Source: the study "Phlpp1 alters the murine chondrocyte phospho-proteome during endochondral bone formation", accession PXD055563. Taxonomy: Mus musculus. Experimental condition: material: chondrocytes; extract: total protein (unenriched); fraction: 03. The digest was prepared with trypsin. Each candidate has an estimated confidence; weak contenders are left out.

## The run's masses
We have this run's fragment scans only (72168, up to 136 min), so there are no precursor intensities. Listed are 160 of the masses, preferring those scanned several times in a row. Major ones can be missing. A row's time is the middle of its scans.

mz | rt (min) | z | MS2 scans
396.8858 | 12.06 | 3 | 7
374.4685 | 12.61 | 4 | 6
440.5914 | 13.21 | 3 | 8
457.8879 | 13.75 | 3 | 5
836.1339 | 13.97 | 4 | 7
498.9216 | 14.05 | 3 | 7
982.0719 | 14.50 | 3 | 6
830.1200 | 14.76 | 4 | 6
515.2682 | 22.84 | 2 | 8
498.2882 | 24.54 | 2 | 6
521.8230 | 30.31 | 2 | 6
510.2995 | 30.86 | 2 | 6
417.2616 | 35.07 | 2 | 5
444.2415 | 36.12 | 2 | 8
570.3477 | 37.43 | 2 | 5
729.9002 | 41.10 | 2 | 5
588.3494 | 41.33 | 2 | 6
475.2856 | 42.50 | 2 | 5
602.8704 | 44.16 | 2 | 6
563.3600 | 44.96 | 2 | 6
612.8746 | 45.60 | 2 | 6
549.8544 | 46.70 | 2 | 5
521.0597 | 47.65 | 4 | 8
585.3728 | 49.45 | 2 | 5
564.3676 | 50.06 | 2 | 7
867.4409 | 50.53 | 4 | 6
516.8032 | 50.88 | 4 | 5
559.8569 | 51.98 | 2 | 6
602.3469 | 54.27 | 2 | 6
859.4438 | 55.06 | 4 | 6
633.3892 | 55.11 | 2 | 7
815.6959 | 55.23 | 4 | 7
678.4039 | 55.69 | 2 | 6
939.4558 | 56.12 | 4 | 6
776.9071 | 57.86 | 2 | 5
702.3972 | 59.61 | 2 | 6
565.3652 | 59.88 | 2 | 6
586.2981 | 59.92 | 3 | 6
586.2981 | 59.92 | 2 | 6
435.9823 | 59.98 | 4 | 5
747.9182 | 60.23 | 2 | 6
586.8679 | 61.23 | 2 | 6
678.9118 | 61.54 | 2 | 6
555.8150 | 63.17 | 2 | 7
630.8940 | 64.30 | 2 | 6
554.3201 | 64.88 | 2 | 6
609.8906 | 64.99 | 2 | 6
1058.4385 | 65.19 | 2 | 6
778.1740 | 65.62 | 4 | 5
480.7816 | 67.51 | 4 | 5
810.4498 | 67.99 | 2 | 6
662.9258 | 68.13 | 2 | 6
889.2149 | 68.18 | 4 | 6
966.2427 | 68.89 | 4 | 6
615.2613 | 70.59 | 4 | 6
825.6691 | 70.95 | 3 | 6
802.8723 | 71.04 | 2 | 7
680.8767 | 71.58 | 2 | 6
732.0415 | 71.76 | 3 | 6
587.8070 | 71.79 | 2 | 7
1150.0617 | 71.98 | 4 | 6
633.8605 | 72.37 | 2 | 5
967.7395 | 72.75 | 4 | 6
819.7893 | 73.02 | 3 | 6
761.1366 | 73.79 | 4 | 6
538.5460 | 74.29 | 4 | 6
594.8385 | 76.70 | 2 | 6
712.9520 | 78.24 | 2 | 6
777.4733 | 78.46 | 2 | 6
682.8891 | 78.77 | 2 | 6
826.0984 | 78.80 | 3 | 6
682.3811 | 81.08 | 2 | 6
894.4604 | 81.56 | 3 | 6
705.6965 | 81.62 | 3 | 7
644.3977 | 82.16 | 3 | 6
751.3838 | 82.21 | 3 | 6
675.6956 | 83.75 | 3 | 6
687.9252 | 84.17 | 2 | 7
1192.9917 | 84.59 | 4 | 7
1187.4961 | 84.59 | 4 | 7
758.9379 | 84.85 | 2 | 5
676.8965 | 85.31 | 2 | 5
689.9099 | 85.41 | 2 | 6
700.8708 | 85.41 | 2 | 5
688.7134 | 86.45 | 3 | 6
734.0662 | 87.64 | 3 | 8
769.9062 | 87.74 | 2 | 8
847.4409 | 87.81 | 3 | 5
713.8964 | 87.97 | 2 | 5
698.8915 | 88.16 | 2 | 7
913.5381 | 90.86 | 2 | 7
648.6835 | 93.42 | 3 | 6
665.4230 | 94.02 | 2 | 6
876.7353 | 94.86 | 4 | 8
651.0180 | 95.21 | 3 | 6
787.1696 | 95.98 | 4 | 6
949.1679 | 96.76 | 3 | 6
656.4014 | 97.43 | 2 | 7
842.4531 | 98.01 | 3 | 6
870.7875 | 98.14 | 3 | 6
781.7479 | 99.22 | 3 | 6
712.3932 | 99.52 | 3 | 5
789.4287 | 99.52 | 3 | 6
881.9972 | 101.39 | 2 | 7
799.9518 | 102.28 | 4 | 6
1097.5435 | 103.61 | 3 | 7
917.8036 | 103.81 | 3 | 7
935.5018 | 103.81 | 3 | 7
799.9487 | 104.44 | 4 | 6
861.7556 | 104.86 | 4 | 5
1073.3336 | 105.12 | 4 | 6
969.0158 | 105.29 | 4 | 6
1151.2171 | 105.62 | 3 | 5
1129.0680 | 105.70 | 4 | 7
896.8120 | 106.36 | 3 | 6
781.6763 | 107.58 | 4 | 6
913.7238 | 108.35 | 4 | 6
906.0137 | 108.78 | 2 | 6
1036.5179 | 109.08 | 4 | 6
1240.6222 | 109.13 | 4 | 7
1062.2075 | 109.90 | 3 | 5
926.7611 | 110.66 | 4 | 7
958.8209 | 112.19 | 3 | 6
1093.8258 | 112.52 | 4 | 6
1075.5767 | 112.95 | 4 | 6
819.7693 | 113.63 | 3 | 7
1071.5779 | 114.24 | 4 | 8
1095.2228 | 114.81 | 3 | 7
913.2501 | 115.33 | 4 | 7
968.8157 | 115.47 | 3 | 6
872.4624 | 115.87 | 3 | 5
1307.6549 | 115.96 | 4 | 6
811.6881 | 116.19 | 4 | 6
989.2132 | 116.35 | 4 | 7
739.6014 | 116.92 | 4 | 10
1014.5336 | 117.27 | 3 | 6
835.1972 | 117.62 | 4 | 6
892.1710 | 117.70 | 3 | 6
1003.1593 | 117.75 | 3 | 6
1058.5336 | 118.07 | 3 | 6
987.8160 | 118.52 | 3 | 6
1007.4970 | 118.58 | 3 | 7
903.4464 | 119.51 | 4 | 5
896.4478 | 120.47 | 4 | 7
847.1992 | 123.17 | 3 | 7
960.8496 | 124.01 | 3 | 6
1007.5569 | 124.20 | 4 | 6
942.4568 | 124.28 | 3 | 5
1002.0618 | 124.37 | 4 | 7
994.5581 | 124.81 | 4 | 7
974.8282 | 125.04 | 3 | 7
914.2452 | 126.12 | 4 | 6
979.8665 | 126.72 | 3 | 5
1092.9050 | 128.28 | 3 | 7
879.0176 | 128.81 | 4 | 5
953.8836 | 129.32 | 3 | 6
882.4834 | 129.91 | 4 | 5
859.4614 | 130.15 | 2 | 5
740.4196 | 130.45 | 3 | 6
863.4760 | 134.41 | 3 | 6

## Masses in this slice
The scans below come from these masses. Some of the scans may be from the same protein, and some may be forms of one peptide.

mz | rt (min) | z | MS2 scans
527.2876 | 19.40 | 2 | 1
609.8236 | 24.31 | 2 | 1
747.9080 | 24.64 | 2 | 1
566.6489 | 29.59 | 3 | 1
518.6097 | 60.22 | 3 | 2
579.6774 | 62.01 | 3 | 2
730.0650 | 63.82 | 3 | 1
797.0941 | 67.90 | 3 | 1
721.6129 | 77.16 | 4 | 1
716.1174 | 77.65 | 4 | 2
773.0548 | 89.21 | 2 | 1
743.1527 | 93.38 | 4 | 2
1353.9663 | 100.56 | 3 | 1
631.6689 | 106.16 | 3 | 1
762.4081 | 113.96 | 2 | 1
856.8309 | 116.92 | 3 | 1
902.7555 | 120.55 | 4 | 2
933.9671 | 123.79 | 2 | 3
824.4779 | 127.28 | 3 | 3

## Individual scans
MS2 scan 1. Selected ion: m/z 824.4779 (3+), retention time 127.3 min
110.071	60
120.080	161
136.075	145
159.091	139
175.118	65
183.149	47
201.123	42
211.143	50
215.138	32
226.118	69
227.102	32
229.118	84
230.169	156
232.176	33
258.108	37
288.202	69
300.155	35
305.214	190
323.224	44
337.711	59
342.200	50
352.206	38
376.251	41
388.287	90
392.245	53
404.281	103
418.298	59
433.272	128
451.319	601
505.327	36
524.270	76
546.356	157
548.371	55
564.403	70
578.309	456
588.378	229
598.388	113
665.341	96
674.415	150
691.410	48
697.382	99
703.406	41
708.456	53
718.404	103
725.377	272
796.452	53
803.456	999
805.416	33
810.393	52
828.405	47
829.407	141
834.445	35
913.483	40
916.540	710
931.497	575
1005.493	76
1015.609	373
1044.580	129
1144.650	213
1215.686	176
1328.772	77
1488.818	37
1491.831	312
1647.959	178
Candidate: [+304.2071]-QIQELVEAIVLPMN[+0.9840]HK[+304.2071] (99%)
Source protein: 26S proteasome regulatory subunit 6A (Psmc3, O88685)
What each peak is:
  110.07 imm H
  183.15 LP-CO internal
  201.12 VE-CO internal
  211.14 LP internal
  229.12 VE internal
  258.11 QE internal
  300.16 VEA internal
  305.21 intact tag
  342.20 ELV internal
  352.21 y3++
  433.27 b1
  451.32 y1
  546.36 b2
  588.38 y2
  674.42 b3
  703.41 y3
  803.46 b4
  834.45 y4
  916.54 b5
  931.50 y5
  1015.61 b6
  1044.58 y6
  1144.65 b7
  1215.69 b8
  1328.77 b9

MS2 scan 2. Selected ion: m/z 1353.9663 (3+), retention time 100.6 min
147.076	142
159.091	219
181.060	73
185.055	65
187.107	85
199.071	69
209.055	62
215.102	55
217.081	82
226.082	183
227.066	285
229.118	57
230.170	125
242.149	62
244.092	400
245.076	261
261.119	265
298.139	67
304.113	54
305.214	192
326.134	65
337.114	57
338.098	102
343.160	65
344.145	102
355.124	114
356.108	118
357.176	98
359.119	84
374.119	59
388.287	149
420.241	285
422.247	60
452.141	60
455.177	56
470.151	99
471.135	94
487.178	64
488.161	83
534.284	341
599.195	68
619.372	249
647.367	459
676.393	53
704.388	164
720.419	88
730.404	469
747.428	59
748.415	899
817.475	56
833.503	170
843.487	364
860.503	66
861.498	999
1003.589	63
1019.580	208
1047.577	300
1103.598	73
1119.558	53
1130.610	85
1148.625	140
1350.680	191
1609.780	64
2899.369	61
Candidate: [+304.2071]-DNLTLWTSDMQGDGEEQNK[+304.2071]EALQDVEDENQ (90%)
Source protein: 14-3-3 protein epsilon (Ywhae, P62259)
What each peak is:
  147.08 y1
  159.09 imm W
  187.11 DV-CO internal
  215.10 DV internal
  217.08 ED-CO internal
  227.07 ED-H2O internal
  229.12 VE internal
  242.15 LQ internal
  244.09 y2-NH3
  245.08 ED internal
  261.12 y2
  304.11 TSD internal
  305.21 intact tag
  326.13 DVE-H2O internal
  343.16 QDV internal
  344.15 DVE internal
  356.11 EDE-H2O internal
  357.18 LQD internal
  359.12 DEN internal
  374.12 EDE internal
  420.24 b1
  487.18 y4-H2O
  488.16 y4-NH3
  534.28 b2
  619.37 a3
  647.37 b3
  676.39 NK[+304.2071]E internal
  720.42 a4
  730.40 b4-H2O
  747.43 NK[+304.2071]EA internal
  748.42 b4
  833.50 a5
  843.49 b5-H2O
  861.50 b5
  1019.58 a6
  1047.58 b6
  1130.61 b7-H2O
  1148.63 b7
  1350.68 b9
  1609.78 b11

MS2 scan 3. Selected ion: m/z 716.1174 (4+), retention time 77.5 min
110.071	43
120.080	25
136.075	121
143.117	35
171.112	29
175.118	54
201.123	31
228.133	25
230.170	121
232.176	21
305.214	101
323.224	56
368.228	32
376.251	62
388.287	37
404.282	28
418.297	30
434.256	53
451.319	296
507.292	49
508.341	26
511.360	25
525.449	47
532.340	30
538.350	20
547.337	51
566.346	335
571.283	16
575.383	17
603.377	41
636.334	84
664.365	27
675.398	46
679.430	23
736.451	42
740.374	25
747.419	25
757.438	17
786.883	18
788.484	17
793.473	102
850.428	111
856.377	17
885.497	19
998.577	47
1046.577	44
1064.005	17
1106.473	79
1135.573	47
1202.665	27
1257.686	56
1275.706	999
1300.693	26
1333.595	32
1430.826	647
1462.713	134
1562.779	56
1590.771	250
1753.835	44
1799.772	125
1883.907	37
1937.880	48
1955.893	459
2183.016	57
Candidate: [+304.2071]-AMEVDERPTEQYSDIGGLDK[+304.2071] (99%)
Source protein: 26S proteasome regulatory subunit 6A (Psmc3, O88685)
What each peak is:
  136.08 imm Y
  143.12 IG-CO internal
  171.11 IG internal
  228.13 IGG internal
  305.21 intact tag
  376.25 b1
  451.32 y1
  507.29 b2
  566.35 y2
  636.33 b3
  679.43 y3
  736.45 y4
  786.88 b11-H2O++
  793.47 y5
  850.43 b5
  1135.57 b7
  1462.71 b10
  1562.78 a11
  1590.77 b11
  1753.84 b12
  1937.88 b14-H2O
  1955.89 b14
  2183.02 b17

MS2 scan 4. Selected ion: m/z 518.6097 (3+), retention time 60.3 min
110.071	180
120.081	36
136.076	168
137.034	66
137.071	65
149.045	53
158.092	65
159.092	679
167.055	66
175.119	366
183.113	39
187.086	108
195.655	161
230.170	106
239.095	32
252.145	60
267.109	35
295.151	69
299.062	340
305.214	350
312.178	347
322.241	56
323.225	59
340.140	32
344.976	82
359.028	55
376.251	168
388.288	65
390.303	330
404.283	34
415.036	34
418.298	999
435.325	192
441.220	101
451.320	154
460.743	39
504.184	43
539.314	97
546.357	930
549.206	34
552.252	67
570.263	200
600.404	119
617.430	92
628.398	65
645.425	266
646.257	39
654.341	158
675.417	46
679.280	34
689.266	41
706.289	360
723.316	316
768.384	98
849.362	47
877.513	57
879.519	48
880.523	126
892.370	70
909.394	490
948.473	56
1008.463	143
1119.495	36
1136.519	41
Candidate: [+304.2071]-IQVWH[+15.9949]EEHR (90%)
Source protein: Moesin (Msn, P26041)
What each peak is:
  110.07 imm H
  158.09 y1-NH3
  159.09 imm W
  175.12 y1
  267.11 EH internal
  295.15 y2-NH3
  305.21 intact tag
  312.18 y2
  340.14 WH[+15.9949] internal
  390.30 a1
  418.30 b1
  441.22 y3
  546.36 b2
  549.21 H[+15.9949]EEH internal
  552.25 y4-H2O
  570.26 y4
  617.43 a3
  628.40 b3-NH3
  645.43 b3
  706.29 y5-NH3
  723.32 y5
  892.37 y6-NH3
  909.39 y6
  1008.46 y7
  1119.50 y8-NH3
  1136.52 y8

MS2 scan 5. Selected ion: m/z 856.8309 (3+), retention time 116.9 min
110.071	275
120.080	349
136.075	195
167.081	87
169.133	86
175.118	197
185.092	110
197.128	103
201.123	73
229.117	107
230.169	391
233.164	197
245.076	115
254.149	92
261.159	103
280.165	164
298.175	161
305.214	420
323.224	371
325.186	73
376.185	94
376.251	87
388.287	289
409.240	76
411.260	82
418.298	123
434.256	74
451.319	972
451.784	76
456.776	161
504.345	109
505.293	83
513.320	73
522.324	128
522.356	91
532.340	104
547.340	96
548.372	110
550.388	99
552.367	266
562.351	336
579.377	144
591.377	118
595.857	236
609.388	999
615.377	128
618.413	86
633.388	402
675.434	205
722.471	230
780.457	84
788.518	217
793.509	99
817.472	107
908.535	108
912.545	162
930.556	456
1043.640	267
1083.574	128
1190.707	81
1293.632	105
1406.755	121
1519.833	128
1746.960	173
Candidate: EK[+304.2071]APSIIFIDELDAIGTK[+304.2071] (99%)
Source protein: 26S proteasome regulatory subunit 6A (Psmc3, O88685)
What each peak is:
  120.08 imm F
  167.08 PS-H2O internal
  185.09 PS internal
  201.12 SI internal
  229.12 ID internal
  233.16 IF-CO internal
  245.08 DE internal
  261.16 IF internal
  280.17 PSI-H2O internal
  298.18 PSI internal
  305.21 intact tag
  376.19 FID internal
  409.24 b5++
  411.26 PSII internal
  451.32 y1
  456.78 b6-H2O++
  504.35 K[+304.2071]A internal
  513.32 b7-H2O++
  522.32 b7++
  552.37 y2
  562.35 b2
  591.38 y3-H2O
  595.86 b8++
  609.39 y3
  615.38 b3-H2O
  633.39 b3
  722.47 y4
  793.51 y5
  817.47 b5
  908.54 y6
  912.55 b6-H2O
  930.56 b6
  1043.64 b7
  1190.71 b8

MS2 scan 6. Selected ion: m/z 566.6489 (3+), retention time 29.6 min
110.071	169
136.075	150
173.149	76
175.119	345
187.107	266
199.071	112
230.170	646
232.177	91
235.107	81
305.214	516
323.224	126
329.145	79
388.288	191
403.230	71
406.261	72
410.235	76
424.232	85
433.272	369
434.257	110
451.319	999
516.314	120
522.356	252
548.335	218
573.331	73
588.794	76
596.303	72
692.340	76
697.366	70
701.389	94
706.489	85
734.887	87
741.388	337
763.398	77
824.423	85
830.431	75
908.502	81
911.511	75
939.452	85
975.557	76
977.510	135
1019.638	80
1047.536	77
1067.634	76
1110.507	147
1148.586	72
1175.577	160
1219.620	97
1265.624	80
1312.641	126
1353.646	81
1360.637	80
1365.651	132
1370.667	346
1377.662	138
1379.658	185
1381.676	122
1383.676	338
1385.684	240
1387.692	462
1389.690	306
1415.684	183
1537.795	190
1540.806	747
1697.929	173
Candidate: [+304.2071]-ERQEAEEAK[+304.2071] (99%)
Source protein: Moesin (Msn, P26041)
What each peak is:
  305.21 intact tag
  406.26 a1
  424.23 b4++
  434.26 b1
  451.32 y1
  522.36 y2
  573.33 b2-NH3
  588.79 b7++
  701.39 b3-NH3
  830.43 b4-NH3
  1047.54 b6
  1697.93 precursor

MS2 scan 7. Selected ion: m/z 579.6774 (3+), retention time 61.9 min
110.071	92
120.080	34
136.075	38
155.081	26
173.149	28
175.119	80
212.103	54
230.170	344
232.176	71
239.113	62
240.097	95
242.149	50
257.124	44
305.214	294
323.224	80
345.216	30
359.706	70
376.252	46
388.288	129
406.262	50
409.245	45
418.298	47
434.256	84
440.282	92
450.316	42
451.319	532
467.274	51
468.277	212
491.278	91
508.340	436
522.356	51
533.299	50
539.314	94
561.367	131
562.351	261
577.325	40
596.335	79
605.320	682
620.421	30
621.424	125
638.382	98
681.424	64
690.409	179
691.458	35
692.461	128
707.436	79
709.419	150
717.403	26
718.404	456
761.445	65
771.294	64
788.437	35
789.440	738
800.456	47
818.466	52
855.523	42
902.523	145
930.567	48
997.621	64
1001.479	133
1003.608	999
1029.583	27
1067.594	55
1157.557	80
Candidate: [+304.2071]-EGNLAIQQAGK[+304.2071] (99%)
Source protein: Procollagen C-endopeptidase enhancer 2 (Pcolce2, Q8R4W6)
What each peak is:
  242.15 IQ internal
  257.12 QQ internal
  305.21 intact tag
  406.26 a1
  434.26 b1
  451.32 y1
  491.28 b2
  508.34 y2
  561.37 y3-H2O
  562.35 y3-NH3
  577.33 a3
  605.32 b3
  690.41 y4-NH3
  707.44 y4
  718.40 b4
  761.45 a5
  789.44 b5
  818.47 y5-NH3
  902.52 b6

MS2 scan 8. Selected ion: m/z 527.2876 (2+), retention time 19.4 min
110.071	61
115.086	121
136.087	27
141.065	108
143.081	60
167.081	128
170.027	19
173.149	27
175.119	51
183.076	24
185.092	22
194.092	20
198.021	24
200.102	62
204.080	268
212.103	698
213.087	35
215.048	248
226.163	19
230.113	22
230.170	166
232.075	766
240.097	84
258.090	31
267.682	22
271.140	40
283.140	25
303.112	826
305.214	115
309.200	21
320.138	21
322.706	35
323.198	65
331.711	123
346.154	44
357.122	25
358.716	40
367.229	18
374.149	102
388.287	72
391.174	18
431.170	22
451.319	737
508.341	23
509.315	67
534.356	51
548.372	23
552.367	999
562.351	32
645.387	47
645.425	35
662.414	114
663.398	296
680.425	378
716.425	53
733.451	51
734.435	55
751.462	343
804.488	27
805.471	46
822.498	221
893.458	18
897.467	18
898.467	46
Candidate: AC[+57.0215]AAQTK[+304.2071] (99%)
Source protein: 26S proteasome regulatory subunit 6A (Psmc3, O88685)
What each peak is:
  115.09 AA-CO internal
  143.08 AA internal
  200.10 AQ internal
  204.08 a2
  212.10 QT-H2O internal
  230.11 QT internal
  232.08 b2
  271.14 AAQ internal
  303.11 b3
  305.21 intact tag
  346.15 a4
  367.23 y4-H2O++
  374.15 b4
  431.17 C[+57.0215]AAQ internal
  451.32 y1
  534.36 y2-H2O
  552.37 y2
  662.41 y3-H2O
  663.40 y3-NH3
  680.43 y3
  733.45 y4-H2O
  734.44 y4-NH3
  751.46 y4
  804.49 y5-H2O
  805.47 y5-NH3
  822.50 y5

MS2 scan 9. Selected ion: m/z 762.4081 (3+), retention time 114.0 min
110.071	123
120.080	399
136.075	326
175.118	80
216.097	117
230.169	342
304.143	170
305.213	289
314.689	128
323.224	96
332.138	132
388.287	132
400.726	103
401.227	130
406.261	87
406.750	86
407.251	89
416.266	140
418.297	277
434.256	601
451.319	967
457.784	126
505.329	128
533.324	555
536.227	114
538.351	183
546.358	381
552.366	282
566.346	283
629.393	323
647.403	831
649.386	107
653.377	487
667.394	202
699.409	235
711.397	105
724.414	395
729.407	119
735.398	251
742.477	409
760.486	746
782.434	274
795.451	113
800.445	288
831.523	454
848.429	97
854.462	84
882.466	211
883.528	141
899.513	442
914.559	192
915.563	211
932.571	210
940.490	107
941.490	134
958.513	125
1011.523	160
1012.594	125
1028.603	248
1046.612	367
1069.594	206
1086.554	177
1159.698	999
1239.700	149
Candidate: [+304.2071]-EVW[+15.9949]FFGLQYQDTK[+304.2071] (90%)
Source protein: Moesin (Msn, P26041)
What each peak is:
  120.08 imm F
  136.08 imm Y
  305.21 intact tag
  406.26 a1
  434.26 b1
  451.32 y1
  505.33 a2
  533.32 b2
  552.37 y2
  649.39 y3-H2O
  667.39 y3
  735.40 b3
  795.45 y4
  882.47 b4
  941.49 y5-NH3
  958.51 y5
  1011.52 b5-H2O
  1086.55 b6

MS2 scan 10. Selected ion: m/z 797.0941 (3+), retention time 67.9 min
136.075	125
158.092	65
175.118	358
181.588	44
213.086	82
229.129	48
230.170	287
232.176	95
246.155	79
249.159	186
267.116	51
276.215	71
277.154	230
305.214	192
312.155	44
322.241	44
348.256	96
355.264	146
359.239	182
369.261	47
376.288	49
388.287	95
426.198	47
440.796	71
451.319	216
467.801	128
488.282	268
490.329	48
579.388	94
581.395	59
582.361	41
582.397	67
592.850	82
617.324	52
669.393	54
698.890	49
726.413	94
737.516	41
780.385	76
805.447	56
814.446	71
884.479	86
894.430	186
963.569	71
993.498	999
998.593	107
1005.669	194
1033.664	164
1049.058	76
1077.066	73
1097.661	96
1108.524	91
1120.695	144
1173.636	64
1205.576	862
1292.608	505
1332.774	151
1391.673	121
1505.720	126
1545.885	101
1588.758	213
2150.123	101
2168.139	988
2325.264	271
Candidate: [+304.2071]-K[+304.2071]M[+15.9949]NVSPDVNYEELAR (99%)
Source protein: 26S proteasome regulatory subunit 6A (Psmc3, O88685)
What each peak is:
  136.08 imm Y
  158.09 y1-NH3
  175.12 y1
  213.09 PD internal
  229.13 y2-NH3
  246.16 y2
  305.21 intact tag
  312.16 PDV internal
  359.24 y3
  369.26 b1++
  426.20 PDVN internal
  488.28 y4
  592.85 b5++
  617.32 y5
  698.89 b7++
  737.52 b1
  780.39 y6
  805.45 b9++
  894.43 y7
  993.50 y8
  998.59 b3
  1033.66 b4-CH4SO
  1097.66 b4
  1108.52 y9
  1120.70 b5-CH4SO
  1205.58 y10
  1292.61 y11
  1332.77 b7-CH4SO
  1391.67 y12
  1505.72 y13
  1545.89 b9-CH4SO
  1588.76 y14-CH4SO

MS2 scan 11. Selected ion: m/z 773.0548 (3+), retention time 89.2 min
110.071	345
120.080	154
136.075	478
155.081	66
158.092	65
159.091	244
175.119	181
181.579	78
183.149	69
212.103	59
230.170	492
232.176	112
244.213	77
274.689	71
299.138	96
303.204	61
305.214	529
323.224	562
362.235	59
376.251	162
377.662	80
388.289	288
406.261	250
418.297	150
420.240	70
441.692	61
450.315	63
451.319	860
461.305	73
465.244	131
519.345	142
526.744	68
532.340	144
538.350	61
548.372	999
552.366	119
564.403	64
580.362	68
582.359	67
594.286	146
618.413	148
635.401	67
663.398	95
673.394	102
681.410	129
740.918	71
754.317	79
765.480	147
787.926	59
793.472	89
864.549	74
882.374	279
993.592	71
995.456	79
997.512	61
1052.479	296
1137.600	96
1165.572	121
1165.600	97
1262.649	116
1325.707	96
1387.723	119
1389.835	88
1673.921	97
Candidate: [+304.2071]-C[+57.0215]EC[+57.0215]QIGLYYYDPK[+304.2071] (99%)
Source protein: Tumor necrosis factor receptor superfamily member 23 (Tnfrsf23, Q9ER63)
What each peak is:
  136.08 imm Y
  274.69 y2++
  305.21 intact tag
  451.32 y1
  465.24 b1
  548.37 y2
  594.29 b2
  663.40 y3
  754.32 b3
  882.37 b4
  995.46 b5
  1052.48 b6
  1165.57 b7
Probably co-isolated: [+304.2071]-TIVFVETK[+304.2071] (2+), giving b2 519.35, y2 552.37, b3 618.41, y3 681.41, b4 765.48, b5 864.55, b6 993.59

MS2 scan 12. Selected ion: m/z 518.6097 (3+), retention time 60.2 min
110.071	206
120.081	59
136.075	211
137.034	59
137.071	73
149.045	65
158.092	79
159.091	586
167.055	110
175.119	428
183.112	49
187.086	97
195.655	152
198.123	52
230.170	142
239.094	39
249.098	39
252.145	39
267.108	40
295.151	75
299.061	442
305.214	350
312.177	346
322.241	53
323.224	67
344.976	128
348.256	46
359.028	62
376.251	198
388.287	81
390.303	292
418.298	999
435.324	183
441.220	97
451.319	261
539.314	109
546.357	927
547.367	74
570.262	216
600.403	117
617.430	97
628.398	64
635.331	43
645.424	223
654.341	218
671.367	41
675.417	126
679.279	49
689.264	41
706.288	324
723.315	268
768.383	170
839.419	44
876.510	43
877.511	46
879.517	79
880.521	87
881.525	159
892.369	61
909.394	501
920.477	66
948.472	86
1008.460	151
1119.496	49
The same precursor as scan 4 and at about the same time. Shared peaks include that scan's b3, y1, y2, y3, y4, y5, y6 and y7.
Candidate: [+304.2071]-IQVWH[+15.9949]EEHR (90%)
Source protein: Moesin (Msn, P26041)
What each peak is:
  110.07 imm H
  158.09 y1-NH3
  159.09 imm W
  175.12 y1
  249.10 EH-H2O internal
  267.11 EH internal
  295.15 y2-NH3
  305.21 intact tag
  312.18 y2
  390.30 a1
  418.30 b1
  441.22 y3
  546.36 b2
  570.26 y4
  617.43 a3
  628.40 b3-NH3
  645.42 b3
  706.29 y5-NH3
  723.32 y5
  892.37 y6-NH3
  909.39 y6
  1008.46 y7
  1119.50 y8-NH3

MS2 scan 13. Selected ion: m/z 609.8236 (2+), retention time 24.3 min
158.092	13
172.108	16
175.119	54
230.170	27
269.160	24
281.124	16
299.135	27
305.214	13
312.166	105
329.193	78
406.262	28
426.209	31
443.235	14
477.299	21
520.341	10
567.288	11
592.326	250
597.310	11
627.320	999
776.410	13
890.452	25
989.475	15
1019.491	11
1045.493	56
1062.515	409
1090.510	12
Candidate: [+304.2071]-TADPSNPGR (99%)
Source protein: Spermatogenesis-associated serine-rich protein 2 (Spats2, Q8K1N4)
What each peak is:
  158.09 y1-NH3
  175.12 y1
  281.12 PSN-H2O internal
  299.14 PSN internal
  305.21 intact tag
  312.17 y3-NH3
  329.19 y3
  406.26 b1
  426.21 y4-NH3
  443.24 y4
  477.30 b2
  592.33 b3
  627.32 y6
  776.41 b5
  890.45 b6

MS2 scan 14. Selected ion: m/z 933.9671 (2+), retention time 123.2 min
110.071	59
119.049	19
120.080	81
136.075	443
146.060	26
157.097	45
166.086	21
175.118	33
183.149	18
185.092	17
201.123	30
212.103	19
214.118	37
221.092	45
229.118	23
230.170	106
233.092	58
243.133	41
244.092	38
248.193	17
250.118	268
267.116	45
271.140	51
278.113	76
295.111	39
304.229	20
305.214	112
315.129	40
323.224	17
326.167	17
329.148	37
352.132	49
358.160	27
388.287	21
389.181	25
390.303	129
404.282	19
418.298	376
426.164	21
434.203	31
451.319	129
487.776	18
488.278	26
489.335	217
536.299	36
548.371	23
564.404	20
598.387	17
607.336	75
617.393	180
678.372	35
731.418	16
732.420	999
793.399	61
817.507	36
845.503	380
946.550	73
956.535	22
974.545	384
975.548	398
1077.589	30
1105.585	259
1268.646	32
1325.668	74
Candidate: [+304.2071]-IAQDLEMYGVNYF (99%)
Source protein: Moesin (Msn, P26041) (or a close relative)
What each peak is:
  120.08 imm F
  136.08 imm Y
  157.10 GV internal
  166.09 y1
  201.12 DL-CO internal
  214.12 VN internal
  221.09 YG internal
  229.12 DL internal
  243.13 LE internal
  244.09 QD internal
  250.12 NY-CO internal
  267.12 MY-CO internal
  271.14 GVN internal
  278.11 NY internal
  295.11 MY internal
  305.21 intact tag
  315.13 AQD internal
  329.15 y2
  352.13 MYG internal
  358.16 DLE internal
  390.30 a1
  418.30 b1
  426.16 y3-NH3
  434.20 YGVN internal
  489.34 b2
  617.39 b3
  732.42 b4
  817.51 a5
  845.50 b5
  946.55 a6
  956.54 b6-H2O
  974.55 b6
  975.55 b6 isotope
  1077.59 a7
  1105.59 b7
  1268.65 b8
  1325.67 b9

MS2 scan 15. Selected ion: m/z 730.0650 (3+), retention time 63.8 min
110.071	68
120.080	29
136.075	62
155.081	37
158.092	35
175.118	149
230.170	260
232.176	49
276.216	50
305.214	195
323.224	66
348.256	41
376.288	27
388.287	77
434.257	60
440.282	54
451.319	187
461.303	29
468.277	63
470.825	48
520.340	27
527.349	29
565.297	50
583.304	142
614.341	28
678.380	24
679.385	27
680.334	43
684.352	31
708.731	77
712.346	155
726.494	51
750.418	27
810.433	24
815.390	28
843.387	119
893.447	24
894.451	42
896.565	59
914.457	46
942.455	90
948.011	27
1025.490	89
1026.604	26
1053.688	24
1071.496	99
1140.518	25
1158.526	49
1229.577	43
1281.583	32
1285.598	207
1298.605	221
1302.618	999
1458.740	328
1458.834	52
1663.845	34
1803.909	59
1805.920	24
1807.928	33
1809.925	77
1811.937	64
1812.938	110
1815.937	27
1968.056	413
Candidate: [+304.2071]-YDEMVESM[+15.9949]K[+304.2071]K[+304.2071] (99%)
Source protein: 14-3-3 protein epsilon (Ywhae, P62259)
What each peak is:
  136.08 imm Y
  305.21 intact tag
  440.28 a1
  451.32 y1
  468.28 b1
  565.30 b2-H2O
  583.30 b2
  684.35 a3
  708.73 precursor-CH4SO+++
  712.35 b3
  815.39 a4
  843.39 b4
  914.46 a5
  942.46 b5
  1053.69 y4-CH4SO
  1071.50 b6
  1140.52 b7-H2O
  1158.53 b7
  1458.83 y7-H2O

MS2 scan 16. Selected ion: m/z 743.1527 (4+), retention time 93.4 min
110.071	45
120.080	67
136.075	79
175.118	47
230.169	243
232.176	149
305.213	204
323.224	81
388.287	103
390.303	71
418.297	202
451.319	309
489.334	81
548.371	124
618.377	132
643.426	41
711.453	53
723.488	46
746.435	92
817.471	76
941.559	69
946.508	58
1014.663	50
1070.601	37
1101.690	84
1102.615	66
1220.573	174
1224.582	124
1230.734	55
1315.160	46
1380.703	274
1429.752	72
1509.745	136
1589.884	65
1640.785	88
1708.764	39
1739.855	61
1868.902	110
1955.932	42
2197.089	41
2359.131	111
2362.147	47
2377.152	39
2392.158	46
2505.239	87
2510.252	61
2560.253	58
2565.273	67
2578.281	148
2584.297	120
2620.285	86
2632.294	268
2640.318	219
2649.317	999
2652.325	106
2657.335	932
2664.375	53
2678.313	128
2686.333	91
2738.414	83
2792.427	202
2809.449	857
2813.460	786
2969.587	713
Candidate: [+304.2071]-LAEQAERYDEMVESMK[+304.2071]K[+304.2071] (99%)
Source protein: 14-3-3 protein epsilon (Ywhae, P62259)
What each peak is:
  136.08 imm Y
  305.21 intact tag
  390.30 a1
  418.30 b1
  451.32 y1
  489.33 b2
  618.38 b3
  746.44 b4
  817.47 b5
  946.51 b6
  1014.66 y3
  1101.69 y4
  1102.62 b7
  1230.73 y5
  1380.70 b9
  1509.75 b10
  1589.88 y8
  1640.79 b11
  1739.86 b12
  1868.90 b13
  1955.93 b14
  2969.59 precursor

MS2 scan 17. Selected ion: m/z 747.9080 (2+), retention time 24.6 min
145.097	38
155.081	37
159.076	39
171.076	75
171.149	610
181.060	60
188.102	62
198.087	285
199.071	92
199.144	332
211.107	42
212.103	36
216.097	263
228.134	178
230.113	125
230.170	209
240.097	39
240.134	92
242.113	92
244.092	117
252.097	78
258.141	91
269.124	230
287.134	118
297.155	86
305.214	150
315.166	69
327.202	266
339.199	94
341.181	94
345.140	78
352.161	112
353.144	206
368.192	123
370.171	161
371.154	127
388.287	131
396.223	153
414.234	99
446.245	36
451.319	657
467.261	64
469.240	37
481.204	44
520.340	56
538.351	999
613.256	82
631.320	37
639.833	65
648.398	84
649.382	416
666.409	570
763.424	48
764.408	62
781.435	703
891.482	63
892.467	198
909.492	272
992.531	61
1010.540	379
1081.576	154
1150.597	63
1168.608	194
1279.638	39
Candidate: VVQSATQDQSK[+304.2071] (99%)
Source protein: RNA-binding protein 28 (Rbm28, Q8CGC6)
What each peak is:
  159.08 SA internal
  171.15 a2
  188.10 QS-CO internal
  198.09 QS-H2O internal
  199.14 b2
  212.10 TQ-H2O internal
  216.10 QS internal
  228.13 VQ internal
  230.11 TQ internal
  244.09 QD internal
  269.12 QSA-H2O internal
  287.13 QSA internal
  297.16 VQS-H2O internal
  305.21 intact tag
  315.17 VQS internal
  327.20 b3
  345.14 TQD internal
  396.22 b4-H2O
  414.23 b4
  446.25 y5-H2O++
  451.32 y1
  467.26 b5-H2O
  520.34 y2-H2O
  538.35 y2
  639.83 y9-H2O++
  648.40 y3-H2O
  649.38 y3-NH3
  666.41 y3
  763.42 y4-H2O
  764.41 y4-NH3
  781.44 y4
  891.48 y5-H2O
  892.47 y5-NH3
  909.49 y5
  992.53 y6-H2O
  1010.54 y6
  1081.58 y7
  1150.60 y8-H2O
  1168.61 y8
  1279.64 y9-NH3

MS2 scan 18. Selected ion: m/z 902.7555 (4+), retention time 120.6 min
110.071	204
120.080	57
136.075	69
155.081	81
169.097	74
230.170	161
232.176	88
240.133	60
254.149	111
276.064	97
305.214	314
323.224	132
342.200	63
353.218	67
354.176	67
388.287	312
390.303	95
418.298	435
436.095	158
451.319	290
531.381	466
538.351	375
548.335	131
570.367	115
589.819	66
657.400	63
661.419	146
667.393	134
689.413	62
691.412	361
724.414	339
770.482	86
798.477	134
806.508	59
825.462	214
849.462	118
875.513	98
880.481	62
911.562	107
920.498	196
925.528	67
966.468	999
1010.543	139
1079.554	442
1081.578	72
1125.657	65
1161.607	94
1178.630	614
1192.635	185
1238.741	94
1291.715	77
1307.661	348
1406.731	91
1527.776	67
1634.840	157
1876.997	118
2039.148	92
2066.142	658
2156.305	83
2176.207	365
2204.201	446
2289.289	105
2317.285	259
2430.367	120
Candidate: [+304.2071]-LIC[+57.0215]C[+57.0215]DILDVLDK[+304.2071]HLIPAANTGESK[+304.2071] (99%)
Source protein: 14-3-3 protein epsilon (Ywhae, P62259)
What each peak is:
  110.07 imm H
  169.10 PA internal
  240.13 PAA internal
  276.06 C[+57.0215]D internal
  305.21 intact tag
  342.20 DIL internal
  353.22 IPAA internal
  354.18 PAAN internal
  390.30 a1
  418.30 b1
  436.10 C[+57.0215]C[+57.0215]D internal
  451.32 y1
  531.38 b2
  538.35 y2
  548.34 DK[+304.2071] internal
  570.37 K[+304.2071]H internal
  589.82 y9++
  661.42 LDK[+304.2071] internal
  667.39 y3
  691.41 b3
  724.41 y4
  798.48 LDK[+304.2071]H internal
  825.46 y5
  966.47 b5
  1010.54 y7
  1079.55 b6
  1081.58 y8
  1161.61 y9-NH3
  1178.63 y9
  1192.64 b7
  1291.72 y10
  1307.66 b8
  1406.73 b9
  1634.84 b11
  2176.21 a13
  2204.20 b13
  2289.29 a14
  2317.29 b14
  2430.37 b15

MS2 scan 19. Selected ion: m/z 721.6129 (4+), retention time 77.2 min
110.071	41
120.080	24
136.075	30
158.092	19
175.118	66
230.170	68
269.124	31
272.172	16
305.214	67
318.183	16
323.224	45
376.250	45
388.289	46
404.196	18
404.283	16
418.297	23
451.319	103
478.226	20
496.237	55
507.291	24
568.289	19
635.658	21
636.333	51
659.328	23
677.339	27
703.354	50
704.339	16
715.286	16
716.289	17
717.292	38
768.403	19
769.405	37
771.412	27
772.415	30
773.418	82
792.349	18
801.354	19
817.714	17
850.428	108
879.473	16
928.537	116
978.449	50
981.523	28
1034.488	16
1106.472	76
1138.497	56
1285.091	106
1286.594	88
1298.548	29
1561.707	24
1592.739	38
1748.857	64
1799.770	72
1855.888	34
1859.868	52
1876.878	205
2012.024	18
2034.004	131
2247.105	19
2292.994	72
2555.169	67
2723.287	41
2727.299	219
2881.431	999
Candidate: unidentified

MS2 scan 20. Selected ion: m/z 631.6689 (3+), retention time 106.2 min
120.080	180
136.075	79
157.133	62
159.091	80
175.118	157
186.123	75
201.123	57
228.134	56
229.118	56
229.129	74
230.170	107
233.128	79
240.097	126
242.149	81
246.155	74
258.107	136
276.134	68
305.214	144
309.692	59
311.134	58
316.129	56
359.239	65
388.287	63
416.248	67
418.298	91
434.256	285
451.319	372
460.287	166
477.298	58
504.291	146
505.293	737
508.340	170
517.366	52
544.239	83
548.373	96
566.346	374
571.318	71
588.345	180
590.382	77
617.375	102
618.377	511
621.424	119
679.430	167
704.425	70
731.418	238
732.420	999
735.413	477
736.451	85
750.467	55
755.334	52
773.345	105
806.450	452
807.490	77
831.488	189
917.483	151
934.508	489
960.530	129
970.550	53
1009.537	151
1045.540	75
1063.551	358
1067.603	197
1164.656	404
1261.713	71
Candidate: WETAEGVLQEALDK[+304.2071] (90%)
Source protein: Coatomer subunit epsilon (Cope, O89079)
What each peak is:
  159.09 imm W
  305.21 intact tag
  316.13 b2
  451.32 y1
  504.29 y6++
  566.35 y2
  679.43 y3
  750.47 y4
  755.33 b7-H2O
  773.35 b7

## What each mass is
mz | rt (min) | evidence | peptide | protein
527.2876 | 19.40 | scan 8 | AC[+57.0215]AAQTK[+304.2071] | Psmc3
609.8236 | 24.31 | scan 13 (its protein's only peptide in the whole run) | [+304.2071]-TADPSNPGR | Spats2 (rests on one peptide)
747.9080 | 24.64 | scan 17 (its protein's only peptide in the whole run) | VVQSATQDQSK[+304.2071] | Rbm28 (rests on one peptide)
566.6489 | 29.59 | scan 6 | [+304.2071]-ERQEAEEAK[+304.2071] | Msn
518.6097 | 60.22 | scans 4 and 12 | [+304.2071]-IQVWH[+15.9949]EEHR | Msn
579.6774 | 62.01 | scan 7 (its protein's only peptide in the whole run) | [+304.2071]-EGNLAIQQAGK[+304.2071] | Pcolce2 (rests on one peptide)
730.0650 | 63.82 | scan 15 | [+304.2071]-YDEMVESM[+15.9949]K[+304.2071]K[+304.2071] | Ywhae
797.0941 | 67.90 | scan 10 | [+304.2071]-K[+304.2071]M[+15.9949]NVSPDVNYEELAR | Psmc3
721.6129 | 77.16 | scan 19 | not assigned | -
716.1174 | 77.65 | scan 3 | [+304.2071]-AMEVDERPTEQYSDIGGLDK[+304.2071] | Psmc3
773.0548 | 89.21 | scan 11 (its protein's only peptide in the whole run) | [+304.2071]-C[+57.0215]EC[+57.0215]QIGLYYYDPK[+304.2071] | Tnfrsf23 (rests on one peptide)
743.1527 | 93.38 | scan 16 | [+304.2071]-LAEQAERYDEMVESMK[+304.2071]K[+304.2071] | Ywhae
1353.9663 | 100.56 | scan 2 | [+304.2071]-DNLTLWTSDMQGDGEEQNK[+304.2071]EALQDVEDENQ | Ywhae
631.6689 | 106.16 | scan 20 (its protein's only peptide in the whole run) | WETAEGVLQEALDK[+304.2071] | Cope (rests on one peptide)
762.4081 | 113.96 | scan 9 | [+304.2071]-EVW[+15.9949]FFGLQYQDTK[+304.2071] | Msn
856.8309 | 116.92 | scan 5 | EK[+304.2071]APSIIFIDELDAIGTK[+304.2071] | Psmc3
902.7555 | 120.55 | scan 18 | [+304.2071]-LIC[+57.0215]C[+57.0215]DILDVLDK[+304.2071]HLIPAANTGESK[+304.2071] | Ywhae
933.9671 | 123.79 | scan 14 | [+304.2071]-IAQDLEMYGVNYF | Msn (or a close relative)
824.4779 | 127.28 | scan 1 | [+304.2071]-QIQELVEAIVLPMN[+0.9840]HK[+304.2071] | Psmc3

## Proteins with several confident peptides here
- Scans 1, 3, 5, 8 and 10: 5 peptides of 26S proteasome regulatory subunit 6A (Psmc3, O88685). These scans cover residues 177-212, 242-248, 280-297 and 375-389 of its 442 residues.
- Scans 2, 15, 16 and 18: 4 peptides of 14-3-3 protein epsilon (Ywhae, P62259). These scans cover residues 13-29, 95-118 and 226-255 of its 255 residues.
- Scans 4, 6, 9, 12 and 14: 4 peptides of Moesin (Msn, P26041). These scans cover residues 41-53, 172-180, 194-206 and 392-400 of its 577 residues. 1 of the peptides could also come from a close relative.